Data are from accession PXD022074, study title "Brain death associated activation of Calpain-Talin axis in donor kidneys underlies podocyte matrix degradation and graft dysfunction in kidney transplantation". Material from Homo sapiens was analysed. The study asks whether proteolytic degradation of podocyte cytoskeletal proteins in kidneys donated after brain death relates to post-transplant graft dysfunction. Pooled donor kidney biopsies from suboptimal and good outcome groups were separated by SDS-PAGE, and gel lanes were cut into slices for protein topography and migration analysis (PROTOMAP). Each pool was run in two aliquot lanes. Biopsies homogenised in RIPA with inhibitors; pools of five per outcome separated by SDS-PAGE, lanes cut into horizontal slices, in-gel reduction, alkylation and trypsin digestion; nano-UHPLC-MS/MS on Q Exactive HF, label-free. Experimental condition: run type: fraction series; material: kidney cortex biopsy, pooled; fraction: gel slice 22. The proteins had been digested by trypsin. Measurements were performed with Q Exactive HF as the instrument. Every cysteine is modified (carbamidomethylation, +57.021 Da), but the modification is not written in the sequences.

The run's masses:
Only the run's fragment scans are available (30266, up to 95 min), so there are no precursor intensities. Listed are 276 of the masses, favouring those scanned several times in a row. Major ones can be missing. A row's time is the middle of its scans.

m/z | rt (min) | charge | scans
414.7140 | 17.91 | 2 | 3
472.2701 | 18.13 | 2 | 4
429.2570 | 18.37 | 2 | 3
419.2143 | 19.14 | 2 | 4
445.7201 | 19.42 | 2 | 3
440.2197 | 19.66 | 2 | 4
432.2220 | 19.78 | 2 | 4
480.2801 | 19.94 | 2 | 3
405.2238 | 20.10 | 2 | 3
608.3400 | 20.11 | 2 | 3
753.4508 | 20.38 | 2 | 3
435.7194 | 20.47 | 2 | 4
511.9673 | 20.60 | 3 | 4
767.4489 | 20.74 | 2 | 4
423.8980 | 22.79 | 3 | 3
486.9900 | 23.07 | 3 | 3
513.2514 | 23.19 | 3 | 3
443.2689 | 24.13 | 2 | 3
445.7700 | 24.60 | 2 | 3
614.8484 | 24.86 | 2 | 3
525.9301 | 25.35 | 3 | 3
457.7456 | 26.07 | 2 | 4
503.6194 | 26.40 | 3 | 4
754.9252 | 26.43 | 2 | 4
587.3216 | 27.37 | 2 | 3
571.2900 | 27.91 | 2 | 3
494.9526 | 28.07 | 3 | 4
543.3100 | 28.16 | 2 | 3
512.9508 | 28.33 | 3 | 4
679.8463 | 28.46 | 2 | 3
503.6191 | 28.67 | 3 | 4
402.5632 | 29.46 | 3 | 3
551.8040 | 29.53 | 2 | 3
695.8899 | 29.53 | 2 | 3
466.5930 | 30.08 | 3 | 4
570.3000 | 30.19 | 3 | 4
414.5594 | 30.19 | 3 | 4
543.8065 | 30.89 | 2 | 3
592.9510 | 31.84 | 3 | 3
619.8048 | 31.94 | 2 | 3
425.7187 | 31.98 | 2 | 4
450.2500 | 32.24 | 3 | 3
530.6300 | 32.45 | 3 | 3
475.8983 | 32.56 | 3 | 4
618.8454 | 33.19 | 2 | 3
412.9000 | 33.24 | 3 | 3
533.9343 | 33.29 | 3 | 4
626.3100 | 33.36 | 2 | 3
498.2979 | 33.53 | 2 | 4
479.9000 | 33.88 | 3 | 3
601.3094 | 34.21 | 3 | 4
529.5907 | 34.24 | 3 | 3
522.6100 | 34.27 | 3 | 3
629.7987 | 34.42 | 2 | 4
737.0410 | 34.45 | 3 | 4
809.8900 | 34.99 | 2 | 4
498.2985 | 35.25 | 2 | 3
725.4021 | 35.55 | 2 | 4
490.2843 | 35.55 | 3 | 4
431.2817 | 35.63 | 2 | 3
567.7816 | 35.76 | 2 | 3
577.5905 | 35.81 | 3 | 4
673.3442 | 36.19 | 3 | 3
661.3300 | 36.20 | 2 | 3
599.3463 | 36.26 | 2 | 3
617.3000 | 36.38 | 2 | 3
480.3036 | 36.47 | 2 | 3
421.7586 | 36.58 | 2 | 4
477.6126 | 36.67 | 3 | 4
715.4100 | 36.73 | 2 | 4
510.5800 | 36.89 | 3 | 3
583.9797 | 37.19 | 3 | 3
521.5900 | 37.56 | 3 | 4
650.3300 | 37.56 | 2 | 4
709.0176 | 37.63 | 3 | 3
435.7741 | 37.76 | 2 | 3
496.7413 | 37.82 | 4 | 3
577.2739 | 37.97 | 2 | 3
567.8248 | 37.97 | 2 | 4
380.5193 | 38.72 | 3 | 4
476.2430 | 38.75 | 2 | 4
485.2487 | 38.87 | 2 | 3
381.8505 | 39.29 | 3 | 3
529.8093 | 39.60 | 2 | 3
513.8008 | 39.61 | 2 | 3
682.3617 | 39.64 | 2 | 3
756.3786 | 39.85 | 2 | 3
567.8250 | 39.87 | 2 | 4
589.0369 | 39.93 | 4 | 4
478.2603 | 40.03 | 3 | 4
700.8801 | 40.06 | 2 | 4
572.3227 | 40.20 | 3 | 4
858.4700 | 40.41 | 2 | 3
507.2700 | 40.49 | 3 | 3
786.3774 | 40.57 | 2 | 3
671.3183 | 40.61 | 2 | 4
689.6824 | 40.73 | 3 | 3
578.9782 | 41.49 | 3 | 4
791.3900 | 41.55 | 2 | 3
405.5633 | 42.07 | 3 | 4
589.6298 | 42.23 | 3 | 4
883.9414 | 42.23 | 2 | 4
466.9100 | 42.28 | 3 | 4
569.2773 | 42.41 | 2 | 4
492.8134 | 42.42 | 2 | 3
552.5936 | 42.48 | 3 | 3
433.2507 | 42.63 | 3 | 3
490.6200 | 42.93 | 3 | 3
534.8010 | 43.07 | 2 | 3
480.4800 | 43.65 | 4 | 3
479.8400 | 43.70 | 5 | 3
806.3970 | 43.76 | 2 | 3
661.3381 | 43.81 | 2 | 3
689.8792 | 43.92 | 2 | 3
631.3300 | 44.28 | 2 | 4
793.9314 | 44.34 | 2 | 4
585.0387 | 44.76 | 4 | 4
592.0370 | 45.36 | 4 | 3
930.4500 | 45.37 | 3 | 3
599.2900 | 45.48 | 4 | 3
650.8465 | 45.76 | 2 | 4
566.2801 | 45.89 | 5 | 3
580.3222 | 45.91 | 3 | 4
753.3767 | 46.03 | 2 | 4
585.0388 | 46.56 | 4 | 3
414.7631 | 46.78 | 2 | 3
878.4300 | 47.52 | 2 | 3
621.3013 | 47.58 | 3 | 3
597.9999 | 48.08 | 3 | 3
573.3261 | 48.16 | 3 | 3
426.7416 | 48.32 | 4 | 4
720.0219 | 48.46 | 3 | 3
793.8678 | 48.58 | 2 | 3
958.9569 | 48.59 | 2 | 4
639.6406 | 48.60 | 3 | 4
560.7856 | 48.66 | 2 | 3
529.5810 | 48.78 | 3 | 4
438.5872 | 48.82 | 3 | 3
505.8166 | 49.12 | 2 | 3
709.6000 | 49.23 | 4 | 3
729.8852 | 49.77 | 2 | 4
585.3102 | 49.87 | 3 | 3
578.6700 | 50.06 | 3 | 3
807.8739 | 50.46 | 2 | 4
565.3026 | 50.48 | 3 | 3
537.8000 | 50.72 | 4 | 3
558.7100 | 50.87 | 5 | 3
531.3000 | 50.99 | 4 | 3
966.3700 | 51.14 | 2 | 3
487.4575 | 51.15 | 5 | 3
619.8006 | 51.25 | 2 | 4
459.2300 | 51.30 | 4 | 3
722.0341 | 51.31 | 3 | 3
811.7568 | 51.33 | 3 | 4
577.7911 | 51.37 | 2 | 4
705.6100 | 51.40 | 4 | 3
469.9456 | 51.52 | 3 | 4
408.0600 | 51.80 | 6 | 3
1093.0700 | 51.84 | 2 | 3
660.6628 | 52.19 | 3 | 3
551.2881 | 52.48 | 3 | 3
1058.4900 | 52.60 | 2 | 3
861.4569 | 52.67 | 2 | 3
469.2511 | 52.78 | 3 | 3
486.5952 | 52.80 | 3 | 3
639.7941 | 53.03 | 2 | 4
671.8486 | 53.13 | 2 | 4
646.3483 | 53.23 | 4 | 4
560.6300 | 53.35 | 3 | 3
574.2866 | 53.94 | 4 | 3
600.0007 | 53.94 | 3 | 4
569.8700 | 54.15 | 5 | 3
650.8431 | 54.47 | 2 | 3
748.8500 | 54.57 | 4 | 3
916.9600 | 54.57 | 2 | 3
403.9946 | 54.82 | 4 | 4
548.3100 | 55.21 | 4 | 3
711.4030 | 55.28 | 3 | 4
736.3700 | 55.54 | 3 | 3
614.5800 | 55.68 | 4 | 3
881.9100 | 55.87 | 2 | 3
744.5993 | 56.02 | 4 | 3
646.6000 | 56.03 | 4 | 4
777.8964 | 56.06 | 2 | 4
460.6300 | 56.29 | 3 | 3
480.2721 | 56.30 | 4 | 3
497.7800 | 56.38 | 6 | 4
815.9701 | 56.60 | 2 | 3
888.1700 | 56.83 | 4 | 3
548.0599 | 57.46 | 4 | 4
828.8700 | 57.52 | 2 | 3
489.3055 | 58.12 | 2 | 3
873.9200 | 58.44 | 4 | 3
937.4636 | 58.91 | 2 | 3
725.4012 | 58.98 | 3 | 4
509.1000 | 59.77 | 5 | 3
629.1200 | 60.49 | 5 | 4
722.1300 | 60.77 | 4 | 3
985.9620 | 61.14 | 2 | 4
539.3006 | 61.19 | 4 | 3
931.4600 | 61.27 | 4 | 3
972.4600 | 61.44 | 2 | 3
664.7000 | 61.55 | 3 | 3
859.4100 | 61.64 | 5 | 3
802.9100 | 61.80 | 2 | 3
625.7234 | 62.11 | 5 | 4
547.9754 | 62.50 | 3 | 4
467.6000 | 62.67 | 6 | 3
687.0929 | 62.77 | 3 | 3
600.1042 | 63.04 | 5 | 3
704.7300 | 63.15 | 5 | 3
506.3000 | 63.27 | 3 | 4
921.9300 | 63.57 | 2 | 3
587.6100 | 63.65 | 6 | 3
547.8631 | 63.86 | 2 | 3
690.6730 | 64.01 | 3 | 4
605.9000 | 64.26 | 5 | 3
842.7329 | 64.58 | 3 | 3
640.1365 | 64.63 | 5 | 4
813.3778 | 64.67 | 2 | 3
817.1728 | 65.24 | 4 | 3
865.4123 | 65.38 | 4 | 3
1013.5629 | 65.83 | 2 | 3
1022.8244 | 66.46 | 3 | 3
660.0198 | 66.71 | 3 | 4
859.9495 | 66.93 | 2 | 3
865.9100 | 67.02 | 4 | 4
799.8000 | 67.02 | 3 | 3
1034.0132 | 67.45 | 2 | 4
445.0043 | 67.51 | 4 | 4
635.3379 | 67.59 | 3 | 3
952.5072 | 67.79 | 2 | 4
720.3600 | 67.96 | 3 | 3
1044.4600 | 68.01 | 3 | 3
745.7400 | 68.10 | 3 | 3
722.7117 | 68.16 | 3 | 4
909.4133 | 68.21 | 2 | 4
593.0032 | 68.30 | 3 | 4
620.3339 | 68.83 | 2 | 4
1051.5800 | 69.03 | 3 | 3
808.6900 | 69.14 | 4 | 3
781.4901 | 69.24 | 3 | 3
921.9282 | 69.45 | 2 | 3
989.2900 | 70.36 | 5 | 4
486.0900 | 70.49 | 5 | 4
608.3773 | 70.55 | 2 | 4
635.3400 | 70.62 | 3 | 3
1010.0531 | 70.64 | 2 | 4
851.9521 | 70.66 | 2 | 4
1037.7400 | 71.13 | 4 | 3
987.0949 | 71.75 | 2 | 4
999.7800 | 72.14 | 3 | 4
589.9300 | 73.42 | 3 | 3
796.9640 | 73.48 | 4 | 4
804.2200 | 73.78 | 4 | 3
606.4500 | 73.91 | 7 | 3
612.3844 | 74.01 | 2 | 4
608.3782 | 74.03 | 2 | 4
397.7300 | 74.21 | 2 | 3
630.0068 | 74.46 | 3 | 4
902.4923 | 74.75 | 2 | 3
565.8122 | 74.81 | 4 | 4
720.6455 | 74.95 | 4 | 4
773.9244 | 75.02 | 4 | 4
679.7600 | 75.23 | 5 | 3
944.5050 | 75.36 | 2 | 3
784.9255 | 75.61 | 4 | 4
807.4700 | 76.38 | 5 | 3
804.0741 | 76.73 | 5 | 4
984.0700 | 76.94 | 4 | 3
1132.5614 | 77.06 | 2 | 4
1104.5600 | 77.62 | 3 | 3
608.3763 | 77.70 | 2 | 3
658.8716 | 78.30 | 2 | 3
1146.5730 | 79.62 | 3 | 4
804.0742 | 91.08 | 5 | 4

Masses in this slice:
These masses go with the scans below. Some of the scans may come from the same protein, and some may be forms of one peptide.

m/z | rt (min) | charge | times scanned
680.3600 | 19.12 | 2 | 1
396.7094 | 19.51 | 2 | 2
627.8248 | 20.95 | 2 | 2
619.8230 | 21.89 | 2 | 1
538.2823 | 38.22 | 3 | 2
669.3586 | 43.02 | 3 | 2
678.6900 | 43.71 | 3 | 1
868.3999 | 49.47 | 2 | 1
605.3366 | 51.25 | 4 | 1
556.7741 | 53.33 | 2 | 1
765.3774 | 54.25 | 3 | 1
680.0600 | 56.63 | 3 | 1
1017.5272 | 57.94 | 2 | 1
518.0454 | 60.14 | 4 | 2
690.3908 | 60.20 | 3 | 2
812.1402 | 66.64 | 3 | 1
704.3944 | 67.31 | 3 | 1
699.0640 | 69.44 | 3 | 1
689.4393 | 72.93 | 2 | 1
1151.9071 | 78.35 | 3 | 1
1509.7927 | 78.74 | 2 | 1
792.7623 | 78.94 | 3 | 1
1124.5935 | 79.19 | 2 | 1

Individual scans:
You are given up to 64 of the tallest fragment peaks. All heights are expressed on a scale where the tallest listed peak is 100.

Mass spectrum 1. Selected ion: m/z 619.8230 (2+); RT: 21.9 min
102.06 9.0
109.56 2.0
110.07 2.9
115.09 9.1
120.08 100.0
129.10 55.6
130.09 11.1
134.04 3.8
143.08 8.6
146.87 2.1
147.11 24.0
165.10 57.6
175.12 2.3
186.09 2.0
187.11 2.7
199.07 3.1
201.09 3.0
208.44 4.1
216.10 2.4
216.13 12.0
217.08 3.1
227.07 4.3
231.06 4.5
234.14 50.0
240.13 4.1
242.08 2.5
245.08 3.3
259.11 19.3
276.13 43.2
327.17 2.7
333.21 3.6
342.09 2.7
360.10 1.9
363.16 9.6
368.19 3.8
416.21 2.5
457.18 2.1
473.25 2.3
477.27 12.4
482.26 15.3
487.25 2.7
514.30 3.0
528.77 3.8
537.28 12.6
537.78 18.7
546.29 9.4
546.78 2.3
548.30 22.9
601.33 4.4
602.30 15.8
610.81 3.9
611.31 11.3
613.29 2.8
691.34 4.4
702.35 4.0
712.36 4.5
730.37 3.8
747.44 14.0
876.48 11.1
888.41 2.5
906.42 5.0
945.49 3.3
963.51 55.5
Leading candidate: FQSEKAAGSVSK [almost certain, 99%]
Protein: Mitochondrial fission 1 protein (FIS1, Q9Y3D6)
Matched peaks: imm F 120.08, y1-H2O 129.10, y10 963.51, y2 234.14, b2 276.13, y1 147.11, y6 548.30, b2-NH3 259.11, y11-NH3^2 537.78, y10^2 482.26, y8 747.44, y11-H2O^2 537.28, y5 477.27, y2-H2O 216.13, precursor-NH3^2 611.31, y1-NH3 130.09, y9 876.48, b3 363.16, y11^2 546.29, int(AA-CO) 115.09, imm E 102.06, int(AA) 143.08, y7-H2O 601.33, b6 691.34, y3 333.21, y10-H2O 945.49, int(SE) 217.08, int(SE-H2O) 199.07, int(SV) 187.11, int(SEKA) 416.21, b9-H2O 888.41, int(QS) 216.10, y10-H2O^2 473.25

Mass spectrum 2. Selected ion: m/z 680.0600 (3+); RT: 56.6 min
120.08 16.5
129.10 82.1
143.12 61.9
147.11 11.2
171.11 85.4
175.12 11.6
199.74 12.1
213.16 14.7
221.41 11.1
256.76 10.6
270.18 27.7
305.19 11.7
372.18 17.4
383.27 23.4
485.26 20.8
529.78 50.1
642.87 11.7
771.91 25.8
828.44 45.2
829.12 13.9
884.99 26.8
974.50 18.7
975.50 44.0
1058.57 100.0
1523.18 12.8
Leading candidate: GIVLLEELLPKGSKEEQR [highly likely, 90%]
Protein: Mitochondrial fission 1 protein (FIS1, Q9Y3D6)
Matched peaks: y9 1058.57, b2 171.11, a2 143.12, y9^2 529.78, b3 270.18, y15^2 884.99, y13^2 771.91, b4 383.27, int(LLEE) 485.26, int(LEE) 372.18, int(IV) 213.16, y11^2 642.87, y1 175.12

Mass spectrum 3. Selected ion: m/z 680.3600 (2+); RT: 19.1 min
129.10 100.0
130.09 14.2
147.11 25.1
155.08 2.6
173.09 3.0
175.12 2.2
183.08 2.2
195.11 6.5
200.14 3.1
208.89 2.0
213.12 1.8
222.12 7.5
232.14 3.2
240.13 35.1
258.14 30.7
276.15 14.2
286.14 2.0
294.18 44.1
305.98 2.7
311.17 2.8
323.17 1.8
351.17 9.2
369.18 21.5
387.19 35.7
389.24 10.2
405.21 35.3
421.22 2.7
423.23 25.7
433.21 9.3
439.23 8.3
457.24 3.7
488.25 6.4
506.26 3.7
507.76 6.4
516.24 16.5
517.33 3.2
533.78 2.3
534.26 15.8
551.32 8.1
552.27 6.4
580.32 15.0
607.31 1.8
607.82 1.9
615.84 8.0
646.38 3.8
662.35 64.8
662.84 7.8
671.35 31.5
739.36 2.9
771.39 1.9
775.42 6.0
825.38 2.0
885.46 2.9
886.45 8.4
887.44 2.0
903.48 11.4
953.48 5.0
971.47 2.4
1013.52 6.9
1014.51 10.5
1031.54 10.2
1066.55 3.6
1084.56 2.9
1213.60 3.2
Leading candidate: EAKQQEEKIEK [almost certain, 99%]
Protein: Tubulin-specific chaperone A (TBCA, O75347)
Matched peaks: y1-H2O 129.10, int(EEK) 387.19, precursor-H2O^2 671.35, y2-H2O 258.14, y1 147.11, int(EEK-H2O) 369.18, y9^2 580.32, y1-NH3 130.09, y2 276.15, y7 903.48, y8-NH3 1014.51, y3 389.24, y8 1031.54, y7-NH3 886.45, b4-H2O 439.23, y10^2 615.84, y8-H2O 1013.52, y8-NH3^2 507.76, y6 775.42, b8-H2O 953.48, y5 646.38, b4 457.24, b9-H2O 1066.55, b10 1213.60, y4 517.33, a2 173.09, b9 1084.56, y7-H2O 885.46, b3-H2O 311.17, b8 971.47, b9-H2O^2 533.78, b2-H2O 183.08, b7-H2O 825.38, b10^2 607.31

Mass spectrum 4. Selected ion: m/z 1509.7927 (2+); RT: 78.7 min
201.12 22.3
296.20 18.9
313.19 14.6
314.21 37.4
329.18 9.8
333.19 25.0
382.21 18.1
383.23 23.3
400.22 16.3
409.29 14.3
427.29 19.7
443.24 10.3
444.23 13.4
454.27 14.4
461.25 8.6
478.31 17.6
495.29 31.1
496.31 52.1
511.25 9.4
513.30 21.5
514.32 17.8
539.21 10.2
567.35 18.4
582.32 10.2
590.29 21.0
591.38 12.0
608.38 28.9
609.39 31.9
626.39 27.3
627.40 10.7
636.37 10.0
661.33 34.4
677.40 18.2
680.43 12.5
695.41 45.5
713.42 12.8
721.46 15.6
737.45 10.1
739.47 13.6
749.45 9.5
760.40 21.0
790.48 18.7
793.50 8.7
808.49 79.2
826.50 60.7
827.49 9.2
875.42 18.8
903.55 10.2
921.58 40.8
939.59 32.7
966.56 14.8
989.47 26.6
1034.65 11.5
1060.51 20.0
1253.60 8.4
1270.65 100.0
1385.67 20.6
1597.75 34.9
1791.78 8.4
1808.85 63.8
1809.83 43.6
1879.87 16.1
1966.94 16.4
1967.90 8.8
Leading candidate: TVLLSIQALLSAPNPDDPLANDVAEQWK [almost certain, 99%]
Protein: Ubiquitin-conjugating enzyme E2 N (UBE2N, P61088)
Matched peaks: y11 1270.65, b8-H2O 808.49, y16 1808.85, b8 826.50, b5-H2O 496.31, b9-H2O 921.58, b3 314.21, y14 1597.75, y5 661.33, b9 939.59, b6-H2O 609.39, y8 989.47, y2 333.19, b2 201.12, y4 590.29, y6 760.40, y12 1385.67, y9 1060.51, b4 427.29, b3-H2O 296.20, y7 875.42, b5 514.32, y18 1966.94, int(SIQA) 400.22, y17 1879.87, int(IQA) 313.19, b4-H2O 409.29, y3-NH3 444.23, b10-H2O 1034.65, b6 627.40, y3-H2O 443.24, int(PNPDD) 539.21, b7-H2O 737.45, int(SIQ) 329.18, int(PLAND) 511.25, y3 461.25, y11-NH3 1253.60

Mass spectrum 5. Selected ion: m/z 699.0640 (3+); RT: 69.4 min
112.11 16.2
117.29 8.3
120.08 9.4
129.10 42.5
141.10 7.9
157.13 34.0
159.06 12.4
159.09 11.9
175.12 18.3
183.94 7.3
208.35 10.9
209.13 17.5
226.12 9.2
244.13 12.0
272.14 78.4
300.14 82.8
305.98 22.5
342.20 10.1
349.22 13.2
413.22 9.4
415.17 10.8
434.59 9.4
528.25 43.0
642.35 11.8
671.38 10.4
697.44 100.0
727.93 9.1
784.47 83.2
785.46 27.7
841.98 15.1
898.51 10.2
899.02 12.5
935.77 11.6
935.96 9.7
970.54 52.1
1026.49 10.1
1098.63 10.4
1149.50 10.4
Leading candidate: (+26.02)-ICLDILKDKWSPALQIR [highly likely, 90%]
Protein: Ubiquitin-conjugating enzyme E2 N (UBE2N, P61088)
Matched peaks: y6 697.44, y7 784.47, b2 300.14, a2 272.14, y8 970.54, b4 528.25, y1 175.12, a1 112.11, y14^2 841.98, y6^2 349.22, y15^2 iso1 899.02, int(KD) 244.13, imm W 159.09, y9 1098.63, y11^2 671.38, y15^2 898.51, int(LDI) 342.20, b3 413.22, y12^2 727.93

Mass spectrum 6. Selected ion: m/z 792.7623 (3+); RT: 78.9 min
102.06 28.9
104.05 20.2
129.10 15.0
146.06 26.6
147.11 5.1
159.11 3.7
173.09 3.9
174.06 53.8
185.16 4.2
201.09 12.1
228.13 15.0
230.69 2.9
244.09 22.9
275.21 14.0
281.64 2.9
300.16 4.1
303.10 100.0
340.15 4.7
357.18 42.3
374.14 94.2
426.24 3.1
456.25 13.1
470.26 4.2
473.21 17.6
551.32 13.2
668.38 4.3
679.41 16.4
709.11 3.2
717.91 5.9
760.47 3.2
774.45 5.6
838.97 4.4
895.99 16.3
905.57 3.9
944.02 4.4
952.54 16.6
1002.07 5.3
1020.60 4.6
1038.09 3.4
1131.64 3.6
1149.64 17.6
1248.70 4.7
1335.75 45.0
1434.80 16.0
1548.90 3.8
Leading candidate: (+42.01)-MEAVLNELVSVEDLLKFEKK [almost certain, 99%]
Protein: Mitochondrial fission 1 protein (FIS1, Q9Y3D6)
Matched peaks: b2 303.10, b3 374.14, b1 174.06, y11 1335.75, int(LNE) 357.18, imm E 102.06, a1 146.06, int(NE) 244.09, imm M 104.05, b4 473.21, y9 1149.64, y16^2 952.54, y5 679.41, y15^2 895.99, y12 1434.80, int(LN) 228.13, y1-H2O 129.10, y2 275.21, y4 551.32, int(VLNE) 456.25, int(EA) 201.09, y12^2 717.91, y13^2 774.45, y17^2 1002.07, y1 147.11, y10 1248.70, y8 1020.60, y14^2 838.97, y16-NH3^2 944.02, y11^2 668.38, int(LNEL) 470.26, int(EA-CO) 173.09, y7 905.57, y9-H2O 1131.64

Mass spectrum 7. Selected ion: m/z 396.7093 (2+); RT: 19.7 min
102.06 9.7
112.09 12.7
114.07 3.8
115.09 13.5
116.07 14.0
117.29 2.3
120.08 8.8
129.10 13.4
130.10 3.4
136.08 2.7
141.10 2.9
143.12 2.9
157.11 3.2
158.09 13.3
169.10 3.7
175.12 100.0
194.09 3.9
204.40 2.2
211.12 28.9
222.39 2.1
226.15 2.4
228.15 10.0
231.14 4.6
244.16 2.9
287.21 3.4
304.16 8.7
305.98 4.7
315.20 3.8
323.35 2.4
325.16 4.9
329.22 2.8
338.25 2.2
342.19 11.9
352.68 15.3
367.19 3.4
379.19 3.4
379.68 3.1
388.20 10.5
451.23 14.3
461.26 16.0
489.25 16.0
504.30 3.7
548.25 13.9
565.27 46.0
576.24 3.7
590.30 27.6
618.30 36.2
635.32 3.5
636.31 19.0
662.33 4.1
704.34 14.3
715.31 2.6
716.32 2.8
Leading candidate: RGAGFER [more likely than not, 80%]; alternatively RAGGFER [less likely, 5%]; alternatively none of these [less likely, 15%]
Protein: Heterogeneous nuclear ribonucleoprotein H (HNRNPH1, P31943) (or a close relative), if the peptide is right
Matched peaks for the leading candidate: y1 175.12, b6 618.30, a6 590.30, y6 636.31, b5 489.25, a5 461.26, y3 451.23, y1-NH3 158.09, imm R-NH3 112.09, b4 342.19, precursor-NH3^2 388.20, imm E 102.06, imm F 120.08, y2 304.16, b4-NH3 325.16, y1-H2O 157.11

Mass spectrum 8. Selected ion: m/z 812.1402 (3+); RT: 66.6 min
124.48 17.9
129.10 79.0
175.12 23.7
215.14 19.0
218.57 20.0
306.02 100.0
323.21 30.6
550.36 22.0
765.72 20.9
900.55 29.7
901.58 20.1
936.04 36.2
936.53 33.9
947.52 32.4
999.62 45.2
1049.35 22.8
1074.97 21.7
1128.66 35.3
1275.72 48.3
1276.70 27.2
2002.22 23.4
Leading candidate: GAPPKIPGGATLVFEVELLKIER [highly likely, 90%]
Protein: Peptidyl-prolyl cis-trans isomerase FKBP2 (FKBP2, P26885)
Matched peaks: y10 1275.72, y8 999.62, y17^2 936.04, y9 1128.66, b19-H2O^2 936.53, b11 947.52, int(PPK) 323.21, y7 900.55, y1 175.12, int(TL) 215.14

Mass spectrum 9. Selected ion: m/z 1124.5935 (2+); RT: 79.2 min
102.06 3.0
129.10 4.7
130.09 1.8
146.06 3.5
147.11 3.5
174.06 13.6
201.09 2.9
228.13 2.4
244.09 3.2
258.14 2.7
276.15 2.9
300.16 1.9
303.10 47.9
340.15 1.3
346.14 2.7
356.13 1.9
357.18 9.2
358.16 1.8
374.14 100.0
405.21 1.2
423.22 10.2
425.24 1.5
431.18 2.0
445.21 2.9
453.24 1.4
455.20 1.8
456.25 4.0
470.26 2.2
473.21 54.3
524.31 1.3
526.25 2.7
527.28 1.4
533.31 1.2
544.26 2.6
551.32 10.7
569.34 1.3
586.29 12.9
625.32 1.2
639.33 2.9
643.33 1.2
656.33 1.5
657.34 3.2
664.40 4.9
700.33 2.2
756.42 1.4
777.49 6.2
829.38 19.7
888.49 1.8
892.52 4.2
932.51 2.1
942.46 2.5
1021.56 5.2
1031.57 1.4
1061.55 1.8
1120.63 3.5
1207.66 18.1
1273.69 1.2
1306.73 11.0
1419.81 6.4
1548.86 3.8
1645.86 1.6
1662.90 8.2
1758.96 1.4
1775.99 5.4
Compared with scan 6, the neutral mass is about 128.09 Da lighter. The peaks in common include scan 6's b1, b2, b3, b4 and y1. Shifted by that mass: that scan's y4 to 423.22 (y3 here), y5 to 551.32 (y4 here), y7 to 777.49 (y6 here), y8 to 892.52 (y7 here), y9 to 1021.56 (y8 here).
Leading candidate: (+42.01)-MEAVLNELVSVEDLLKFEK [almost certain, 99%]
Protein: Mitochondrial fission 1 protein (FIS1, Q9Y3D6)
Matched peaks: b3 374.14, b4 473.21, b2 303.10, b7 829.38, y10 1207.66, b1 174.06, b5 586.29, y11 1306.73, y4 551.32, y3 423.22, int(LNE) 357.18, y14 1662.90, y12 1419.81, y6 777.49, y15 1775.99, y8 1021.56, y5 664.40, y1-H2O 129.10, y7 892.52, int(VLNE) 456.25, y13 1548.86, y1 147.11, y9 1120.63, a1 146.06, int(NE) 244.09, imm E 102.06, a4 445.21, int(EA) 201.09, y2 276.15, a3 346.14, y2-H2O 258.14, b8 942.46, int(LN) 228.13, b6 700.33, int(LNEL) 470.26, int(SVED) 431.18, b3-H2O 356.13, int(EAV) 300.16, b4-H2O 455.20, y1-NH3 130.09, int(EDL) 358.16, y15^2 888.49, y14-NH3 1645.86, y15-NH3 1758.96, int(EDL-H2O) 340.15, y4-H2O 533.31, y3-H2O 405.21

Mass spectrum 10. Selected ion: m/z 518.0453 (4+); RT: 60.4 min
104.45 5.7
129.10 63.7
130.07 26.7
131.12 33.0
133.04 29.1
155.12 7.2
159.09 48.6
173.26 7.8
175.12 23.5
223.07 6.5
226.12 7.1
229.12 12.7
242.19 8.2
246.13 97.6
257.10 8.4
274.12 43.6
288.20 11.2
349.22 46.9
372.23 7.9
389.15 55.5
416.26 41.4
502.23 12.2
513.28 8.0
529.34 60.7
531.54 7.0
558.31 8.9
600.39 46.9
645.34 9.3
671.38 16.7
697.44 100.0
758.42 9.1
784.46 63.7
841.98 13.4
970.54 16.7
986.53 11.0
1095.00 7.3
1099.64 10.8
Relative to scan 5, the neutral mass is about 26.02 Da lighter. The peaks in common include scan 5's y1, y6, y6^2, y7, y8, y11^2 and y14^2. Shifted by that mass: that scan's b2 to 274.12, b4 to 502.23.
Leading candidate: ICLDILKDKWSPALQIR [almost certain, 99%]
Protein: Ubiquitin-conjugating enzyme E2 N (UBE2N, P61088)
Matched peaks: y6 697.44, a2 246.13, y7 784.46, y4 529.34, int(CLD) 389.15, imm W 159.09, y5 600.39, y6^2 349.22, b2 274.12, y3 416.26, imm C(cam) 133.04, y1 175.12, y8 970.54, y11^2 671.38, y14^2 841.98, int(LD) 229.12, b4 502.23, y2 288.20, b9 1099.64, int(LK) 242.19

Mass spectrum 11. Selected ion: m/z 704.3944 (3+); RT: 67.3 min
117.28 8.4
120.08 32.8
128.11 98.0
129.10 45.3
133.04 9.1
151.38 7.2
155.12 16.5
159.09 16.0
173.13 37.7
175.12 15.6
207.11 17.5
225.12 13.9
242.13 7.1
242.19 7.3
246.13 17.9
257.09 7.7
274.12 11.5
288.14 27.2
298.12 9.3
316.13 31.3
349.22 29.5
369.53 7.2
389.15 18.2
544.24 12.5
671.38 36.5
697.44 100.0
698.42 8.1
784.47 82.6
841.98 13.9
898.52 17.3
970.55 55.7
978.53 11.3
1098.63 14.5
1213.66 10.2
Relative to scan 10, this peptide measures about 42.01 Da heavier. Recurring here: that scan's y1, y6, y6^2, y7, y8, y11^2 and y14^2. Shifted by that mass: that scan's b2 to 316.13, b4 to 544.24.
Leading candidate: (+42.01)-ICLDILKDKWSPALQIR [highly likely, 85%]; alternatively none of these [less likely, 15%]
Protein: Ubiquitin-conjugating enzyme E2 N (UBE2N, P61088)
Matched peaks: y6 697.44, a1 128.11, y7 784.47, y8 970.55, y11^2 671.38, b2 316.13, y6^2 349.22, a2 288.14, int(CLD) 389.15, int(CL-CO) 246.13, b7 898.52, imm W 159.09, y1 175.12, y9 1098.63, y14^2 841.98, b4 544.24, int(CL) 274.12, y16^2 978.53, y10 1213.66, b2-H2O 298.12, imm C(cam) 133.04, int(LK) 242.19

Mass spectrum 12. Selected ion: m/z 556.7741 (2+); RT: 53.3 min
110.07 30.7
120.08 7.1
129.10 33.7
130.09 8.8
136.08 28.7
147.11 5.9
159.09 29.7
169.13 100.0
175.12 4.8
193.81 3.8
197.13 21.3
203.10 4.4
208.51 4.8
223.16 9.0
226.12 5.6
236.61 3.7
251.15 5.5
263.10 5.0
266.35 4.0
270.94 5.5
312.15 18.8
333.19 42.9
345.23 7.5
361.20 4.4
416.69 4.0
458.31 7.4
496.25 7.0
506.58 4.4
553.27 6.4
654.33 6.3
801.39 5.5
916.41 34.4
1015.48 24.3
Leading candidate: PVDFTGYWK [almost certain, 99%]
Protein: Retinol-binding protein 1 (RBP1, P09455)
Matched peaks: a2 169.13, y2 333.19, y7 916.41, y1-H2O 129.10, imm W 159.09, imm Y 136.08, y8 1015.48, b2 197.13, b3 312.15, y1-NH3 130.09, imm F 120.08, y3 496.25, y4 553.27, y5 654.33, y1 147.11, y6 801.39, int(DF) 263.10

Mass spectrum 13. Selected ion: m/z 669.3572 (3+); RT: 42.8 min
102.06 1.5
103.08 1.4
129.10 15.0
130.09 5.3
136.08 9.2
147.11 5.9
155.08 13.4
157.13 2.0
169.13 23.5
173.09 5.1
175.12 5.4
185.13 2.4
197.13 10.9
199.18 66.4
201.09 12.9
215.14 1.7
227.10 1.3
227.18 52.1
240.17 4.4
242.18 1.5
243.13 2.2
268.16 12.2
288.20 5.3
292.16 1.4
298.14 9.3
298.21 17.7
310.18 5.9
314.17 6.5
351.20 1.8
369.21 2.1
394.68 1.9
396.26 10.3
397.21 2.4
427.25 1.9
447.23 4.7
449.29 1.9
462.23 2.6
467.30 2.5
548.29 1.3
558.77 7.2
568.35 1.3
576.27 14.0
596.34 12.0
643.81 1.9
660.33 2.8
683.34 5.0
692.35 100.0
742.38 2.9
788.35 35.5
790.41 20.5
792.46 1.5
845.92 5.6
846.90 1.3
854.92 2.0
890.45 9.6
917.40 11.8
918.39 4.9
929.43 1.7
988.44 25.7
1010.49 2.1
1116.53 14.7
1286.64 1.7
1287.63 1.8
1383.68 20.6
Leading candidate: LLAEPVPGIKAEPDESNAR [almost certain, 99%]
Protein: Ubiquitin-conjugating enzyme E2 N (UBE2N, P61088) (or a close relative)
Matched peaks: y13^2 692.35, a2 199.18, b2 227.18, y7 788.35, y9 988.44, int(PV-CO) 169.13, y13 1383.68, y15^2 790.41, b3 298.21, y10 1116.53, y5 576.27, int(PG) 155.08, int(AE) 201.09, int(PGI) 268.16, int(PGIKAE) 596.34, y8 917.40, int(PV) 197.13, int(PGIK) 396.26, y17^2 890.45, int(AEP) 298.14, y10^2 558.77, int(LAE) 314.17, y16-H2O^2 845.92, y1 175.12, int(AE-CO) 173.09, y13-H2O^2 683.34, y4 447.23, int(PGIKA) 467.30, int(LA) 185.13, int(AEPV) 397.21, int(LA-CO) 157.13, y16^2 854.92, b4 427.25, y12^2 643.81, y7^2 394.68, y12 iso1 1287.63, y12 1286.64, imm E 102.06, int(EP) 227.10

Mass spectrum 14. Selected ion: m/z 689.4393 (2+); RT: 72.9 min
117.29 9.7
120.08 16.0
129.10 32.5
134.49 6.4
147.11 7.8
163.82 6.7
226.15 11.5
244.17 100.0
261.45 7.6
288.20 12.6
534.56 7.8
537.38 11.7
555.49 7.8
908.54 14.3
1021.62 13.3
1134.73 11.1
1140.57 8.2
Leading candidate: none found

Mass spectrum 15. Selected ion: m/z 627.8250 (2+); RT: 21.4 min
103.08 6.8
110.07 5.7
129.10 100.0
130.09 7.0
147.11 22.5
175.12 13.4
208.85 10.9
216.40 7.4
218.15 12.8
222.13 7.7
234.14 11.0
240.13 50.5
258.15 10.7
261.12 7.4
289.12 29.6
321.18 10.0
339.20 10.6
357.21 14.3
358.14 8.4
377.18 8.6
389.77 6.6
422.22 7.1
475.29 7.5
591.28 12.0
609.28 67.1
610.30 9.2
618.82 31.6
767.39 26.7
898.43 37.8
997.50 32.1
Leading candidate: EKVMYEKEAK [almost certain, 99%]
Protein: Tubulin-specific chaperone A (TBCA, O75347)
Matched peaks: y1-H2O 129.10, b2-H2O 240.13, y7 898.43, y8 997.50, precursor-H2O^2 618.82, y6 767.39, y1 147.11, b3 357.21, y2 218.15, b2 258.15, b3-H2O 339.20, y4 475.29, y1-NH3 130.09

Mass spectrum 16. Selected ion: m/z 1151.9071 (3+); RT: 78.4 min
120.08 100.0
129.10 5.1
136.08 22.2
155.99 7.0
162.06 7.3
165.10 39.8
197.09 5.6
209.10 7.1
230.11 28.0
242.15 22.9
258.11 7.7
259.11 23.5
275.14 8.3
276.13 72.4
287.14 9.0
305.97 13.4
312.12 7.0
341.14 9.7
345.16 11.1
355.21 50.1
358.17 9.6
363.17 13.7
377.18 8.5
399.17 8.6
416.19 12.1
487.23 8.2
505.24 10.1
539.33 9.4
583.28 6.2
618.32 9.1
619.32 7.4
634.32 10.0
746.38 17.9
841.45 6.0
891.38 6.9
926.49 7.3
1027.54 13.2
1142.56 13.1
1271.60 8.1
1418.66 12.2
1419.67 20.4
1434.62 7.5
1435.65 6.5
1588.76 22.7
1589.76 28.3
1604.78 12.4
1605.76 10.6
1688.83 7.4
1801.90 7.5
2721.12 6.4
Leading candidate: no reliable match

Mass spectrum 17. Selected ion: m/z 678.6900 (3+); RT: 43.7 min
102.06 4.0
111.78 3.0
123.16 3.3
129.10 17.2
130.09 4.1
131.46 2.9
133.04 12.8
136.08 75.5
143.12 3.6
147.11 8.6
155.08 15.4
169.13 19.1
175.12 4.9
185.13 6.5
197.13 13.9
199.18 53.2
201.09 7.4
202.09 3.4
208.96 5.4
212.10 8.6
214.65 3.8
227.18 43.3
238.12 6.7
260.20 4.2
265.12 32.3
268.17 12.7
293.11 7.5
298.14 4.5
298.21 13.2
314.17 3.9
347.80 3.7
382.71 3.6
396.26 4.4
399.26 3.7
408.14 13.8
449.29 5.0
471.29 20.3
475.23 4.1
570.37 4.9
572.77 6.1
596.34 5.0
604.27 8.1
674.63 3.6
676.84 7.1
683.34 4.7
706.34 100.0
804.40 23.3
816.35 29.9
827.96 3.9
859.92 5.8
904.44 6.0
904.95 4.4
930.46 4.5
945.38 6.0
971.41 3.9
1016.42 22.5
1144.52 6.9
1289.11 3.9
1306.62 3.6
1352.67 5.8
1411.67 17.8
Relative to scan 13, this peptide measures about 28.00 Da heavier. Shared peaks include scan 13's b2, b3 and y1. Shifted by that mass: that scan's y4 to 475.23, y5 to 604.27, y7 to 816.35, y8 to 945.38, y9 to 1016.42.
Leading candidate: LLAEPVPGIKAEPDES(+27.99)NAR [highly likely, 85%]; alternatively none of these [less likely, 15%]
Protein: Ubiquitin-conjugating enzyme E2 N (UBE2N, P61088) (or a close relative)
Matched peaks: y13^2 706.34, a2 199.18, b2 227.18, y7 816.35, y15^2 804.40, y9 1016.42, int(PV-CO) 169.13, y13 1411.67, int(PG) 155.08, int(PV) 197.13, b3 298.21, int(PGI) 268.17, y5 604.27, int(AE) 201.09, y10 1144.52, y4^2 238.12, int(LA) 185.13, y10^2 572.77, y8 945.38, y17^2 904.44, y16-H2O^2 859.92, int(PGIKAE) 596.34, y1 175.12, b18^2 930.46, int(PGIK) 396.26, y4 475.23, imm E 102.06

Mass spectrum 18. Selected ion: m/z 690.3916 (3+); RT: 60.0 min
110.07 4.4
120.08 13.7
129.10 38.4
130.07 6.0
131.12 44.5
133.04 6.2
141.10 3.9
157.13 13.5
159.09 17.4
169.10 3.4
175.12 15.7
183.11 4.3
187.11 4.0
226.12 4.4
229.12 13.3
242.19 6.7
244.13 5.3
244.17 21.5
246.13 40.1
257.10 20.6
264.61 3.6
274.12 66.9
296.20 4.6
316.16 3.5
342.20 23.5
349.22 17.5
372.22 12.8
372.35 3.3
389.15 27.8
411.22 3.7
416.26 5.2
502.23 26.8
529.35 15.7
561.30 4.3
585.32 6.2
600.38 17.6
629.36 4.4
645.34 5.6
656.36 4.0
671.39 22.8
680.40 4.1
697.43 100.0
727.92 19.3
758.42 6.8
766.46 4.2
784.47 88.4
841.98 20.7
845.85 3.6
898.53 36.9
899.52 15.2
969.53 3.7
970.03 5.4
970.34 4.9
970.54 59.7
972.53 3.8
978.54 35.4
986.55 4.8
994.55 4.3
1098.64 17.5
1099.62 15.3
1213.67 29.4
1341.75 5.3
The same neutral mass as scan 10, in a different charge state and at about the same time. The peaks in common include that scan's y4, y5, y6, y6^2, y7, y8, y11^2 and y14^2.
Leading candidate: ICLDILKDKWSPALQIR [almost certain, 99%]
Protein: Ubiquitin-conjugating enzyme E2 N (UBE2N, P61088)
Matched peaks: y6 697.43, y7 784.47, b2 274.12, y8 970.54, a2 246.13, y15^2 898.53, y16^2 978.54, y10 1213.67, int(CLD) 389.15, b4 502.23, int(LDI) 342.20, y11^2 671.39, y14^2 841.98, y12^2 727.92, y5 600.38, y6^2 349.22, y9 1098.64, imm W 159.09, y1 175.12, y4 529.35, b9 1099.62, int(LD) 229.12, int(KDK) 372.22, int(LK) 242.19, imm C(cam) 133.04, y16-NH3^2 970.03, int(KD) 244.13, y11 1341.75, y3 416.26, y7-H2O 766.46, y6-NH3 680.40, int(PA-CO) 141.10, y16-H2O^2 969.53, int(PA) 169.10

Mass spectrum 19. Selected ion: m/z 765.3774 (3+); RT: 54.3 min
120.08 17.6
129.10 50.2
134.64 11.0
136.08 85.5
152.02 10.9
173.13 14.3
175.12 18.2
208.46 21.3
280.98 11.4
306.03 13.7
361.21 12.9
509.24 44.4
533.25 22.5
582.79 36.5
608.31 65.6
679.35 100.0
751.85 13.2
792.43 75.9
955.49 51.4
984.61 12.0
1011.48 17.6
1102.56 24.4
Leading candidate: GSKEEQRDYVFYLAVGNYR [highly likely, 90%]
Protein: Mitochondrial fission 1 protein (FIS1, Q9Y3D6)
Matched peaks: y6 679.35, imm Y 136.08, y7 792.43, y5 608.31, y8 955.49, y4 509.24, y9 1102.56, y1 175.12, imm F 120.08, y16^2 1011.48, b12^2 751.85

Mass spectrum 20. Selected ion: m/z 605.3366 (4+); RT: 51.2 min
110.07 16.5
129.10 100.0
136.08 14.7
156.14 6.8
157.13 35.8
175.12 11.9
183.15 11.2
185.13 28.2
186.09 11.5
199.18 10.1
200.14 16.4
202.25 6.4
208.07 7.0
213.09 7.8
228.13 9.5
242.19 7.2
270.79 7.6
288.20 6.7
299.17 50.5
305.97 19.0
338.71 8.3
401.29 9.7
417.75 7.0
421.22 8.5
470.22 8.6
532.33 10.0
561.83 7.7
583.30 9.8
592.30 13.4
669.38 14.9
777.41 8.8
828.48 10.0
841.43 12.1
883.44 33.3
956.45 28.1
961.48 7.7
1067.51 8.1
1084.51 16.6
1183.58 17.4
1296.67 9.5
Leading candidate: IANLLKPDKEIVQDGDHMIIR [almost certain, 99%]
Protein: Retinol-binding protein 1 (RBP1, P09455)
Matched peaks: b3 299.17, a2 157.13, y15^2 883.44, b2 185.13, y8 956.45, y10 1183.58, y9 1084.51, imm H 110.07, int(NL-CO) 200.14, y5 669.38, y10^2 592.30, y7 841.43, y1 175.12, int(AN) 186.09, y4 532.33, y10-H2O^2 583.30, y3 401.29, y11 1296.67, int(NL) 228.13, y13^2 777.41, y8-NH3^2 470.22, y7^2 421.22, y9-NH3 1067.51, int(PD) 213.09, b10^2 561.83, int(LK) 242.19, y2 288.20

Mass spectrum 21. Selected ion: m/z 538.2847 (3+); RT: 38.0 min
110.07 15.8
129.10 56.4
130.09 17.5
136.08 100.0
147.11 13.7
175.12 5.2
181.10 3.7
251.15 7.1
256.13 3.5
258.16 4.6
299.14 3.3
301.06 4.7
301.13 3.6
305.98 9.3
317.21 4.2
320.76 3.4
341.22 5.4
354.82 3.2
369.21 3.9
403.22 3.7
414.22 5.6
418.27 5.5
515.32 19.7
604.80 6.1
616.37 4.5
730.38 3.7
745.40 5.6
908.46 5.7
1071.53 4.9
Leading candidate: YKLHYYETPTGIK [almost certain, 99%]
Protein: Trafficking protein particle complex subunit 1 (TRAPPC1, Q9Y5R8)
Matched peaks: imm Y 136.08, y1-H2O 129.10, y5 515.32, y1-NH3 130.09, imm H 110.07, y1 147.11, int(LH) 251.15, y10^2 604.80, y8 908.46, y7 745.40, int(LHY) 414.22, y4 418.27, y9 1071.53, y5^2 258.16, y6 616.37, y3 317.21, int(PTGI) 369.21, int(PTG) 256.13

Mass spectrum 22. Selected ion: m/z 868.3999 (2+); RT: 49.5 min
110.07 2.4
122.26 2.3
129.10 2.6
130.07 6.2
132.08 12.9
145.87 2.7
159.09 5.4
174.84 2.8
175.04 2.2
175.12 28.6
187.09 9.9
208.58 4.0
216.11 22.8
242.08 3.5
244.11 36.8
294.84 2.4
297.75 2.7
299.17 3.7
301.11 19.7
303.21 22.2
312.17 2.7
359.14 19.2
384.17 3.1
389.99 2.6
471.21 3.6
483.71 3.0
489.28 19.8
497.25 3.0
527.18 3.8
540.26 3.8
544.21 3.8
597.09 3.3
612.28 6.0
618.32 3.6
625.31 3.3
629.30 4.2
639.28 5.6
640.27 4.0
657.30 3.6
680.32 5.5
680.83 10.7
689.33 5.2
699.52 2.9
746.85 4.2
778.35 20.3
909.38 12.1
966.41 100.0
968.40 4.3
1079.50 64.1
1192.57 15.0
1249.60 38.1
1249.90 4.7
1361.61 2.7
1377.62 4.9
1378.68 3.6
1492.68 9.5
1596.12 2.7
Leading candidate: GWDQGLLGMCEGEKR [almost certain, 99%]
Protein: Peptidyl-prolyl cis-trans isomerase FKBP2 (FKBP2, P26885)
Matched peaks: y8 966.41, y9 1079.50, y11 1249.60, b2 244.11, y1 175.12, a2 216.11, y2 303.21, y6 778.35, y4 489.28, int(DQG) 301.11, b3 359.14, y10 1192.57, y7 909.38, y12-NH3^2 680.83, y13 1492.68, b6-H2O 639.28, y12-H2O^2 680.32, imm W 159.09, y12^2 689.33, y13^2 746.85, a6 629.30, b6-NH3 640.27, b5 544.21, b5-NH3 527.18, y9^2 540.26, int(QGL) 299.17, y5 618.32, b6 657.30, y11^2 625.31, y8^2 483.71

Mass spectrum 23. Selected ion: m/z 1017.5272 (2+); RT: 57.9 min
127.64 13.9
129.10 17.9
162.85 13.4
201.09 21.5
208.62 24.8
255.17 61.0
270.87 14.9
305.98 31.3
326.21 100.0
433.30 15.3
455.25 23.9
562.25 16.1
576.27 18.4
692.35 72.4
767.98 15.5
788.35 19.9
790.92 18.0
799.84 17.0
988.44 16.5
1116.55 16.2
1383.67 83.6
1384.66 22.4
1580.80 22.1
Leading candidate: (+27.99)-LLAEPVPGIKAEPDESNAR [about even, 40%]; alternatively none of these [about even, 60%]
Protein: Ubiquitin-conjugating enzyme E2 N (UBE2N, P61088) (or a close relative), if the peptide is right
Matched peaks: b3 326.21, y13 1383.67, y13^2 692.35, b2 255.17, b4 455.25, int(AE) 201.09, y7 788.35, y5 576.27, y9 988.44

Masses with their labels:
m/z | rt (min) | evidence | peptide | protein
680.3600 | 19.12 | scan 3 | EAKQQEEKIEK | TBCA
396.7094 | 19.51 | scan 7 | RGAGFER (uncertain) | HNRNPH1 (or a close relative), if the peptide is right
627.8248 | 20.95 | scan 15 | EKVMYEKEAK | TBCA
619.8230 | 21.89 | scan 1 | FQSEKAAGSVSK | FIS1
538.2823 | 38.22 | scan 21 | YKLHYYETPTGIK | TRAPPC1
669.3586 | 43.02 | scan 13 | LLAEPVPGIKAEPDESNAR | UBE2N (or a close relative)
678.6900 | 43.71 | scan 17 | LLAEPVPGIKAEPDES(+27.99)NAR | UBE2N (or a close relative)
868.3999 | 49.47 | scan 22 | GWDQGLLGMCEGEKR | FKBP2
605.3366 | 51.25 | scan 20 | IANLLKPDKEIVQDGDHMIIR | RBP1
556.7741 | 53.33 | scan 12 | PVDFTGYWK | RBP1
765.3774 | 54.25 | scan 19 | GSKEEQRDYVFYLAVGNYR | FIS1
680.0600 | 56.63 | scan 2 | GIVLLEELLPKGSKEEQR | FIS1
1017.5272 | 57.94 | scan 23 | (+27.99)-LLAEPVPGIKAEPDESNAR (only a guess) | UBE2N (or a close relative), if the peptide is right
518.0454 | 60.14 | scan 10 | ICLDILKDKWSPALQIR | UBE2N
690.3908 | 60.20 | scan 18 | ICLDILKDKWSPALQIR | UBE2N
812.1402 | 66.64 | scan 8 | GAPPKIPGGATLVFEVELLKIER | FKBP2
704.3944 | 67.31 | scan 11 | (+42.01)-ICLDILKDKWSPALQIR | UBE2N
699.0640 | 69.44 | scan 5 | (+26.02)-ICLDILKDKWSPALQIR | UBE2N
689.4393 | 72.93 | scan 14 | unassigned | -
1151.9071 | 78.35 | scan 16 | unassigned | -
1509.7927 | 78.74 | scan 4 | TVLLSIQALLSAPNPDDPLANDVAEQWK | UBE2N
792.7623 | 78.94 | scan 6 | (+42.01)-MEAVLNELVSVEDLLKFEKK | FIS1
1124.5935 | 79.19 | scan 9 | (+42.01)-MEAVLNELVSVEDLLKFEK | FIS1

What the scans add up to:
- Scans 1, 2, 6, 9 and 19: 5 peptides of Mitochondrial fission 1 protein (FIS1, Q9Y3D6). These scans cover residues 1-32 and 54-83 of its 152 residues.
- Scans 3 and 15: 2 peptides of Tubulin-specific chaperone A (TBCA, O75347). These scans cover residues 22-39 of its 108 residues.
- Scans 4, 5, 10, 11, 13, 17 and 18: 3 peptides of Ubiquitin-conjugating enzyme E2 N (UBE2N, P61088). These scans cover residues 15-33 and 86-130 of its 152 residues. 1 of the peptides could also come from a close relative. Scan 23 may belong here too.
- Scans 8 and 22: 2 peptides of Peptidyl-prolyl cis-trans isomerase FKBP2 (FKBP2, P26885). These scans cover residues 88-102 and 116-138 of its 142 residues.
- Scans 12 and 20: 2 peptides of Retinol-binding protein 1 (RBP1, P09455). These scans cover residues 2-10 and 33-53 of its 135 residues.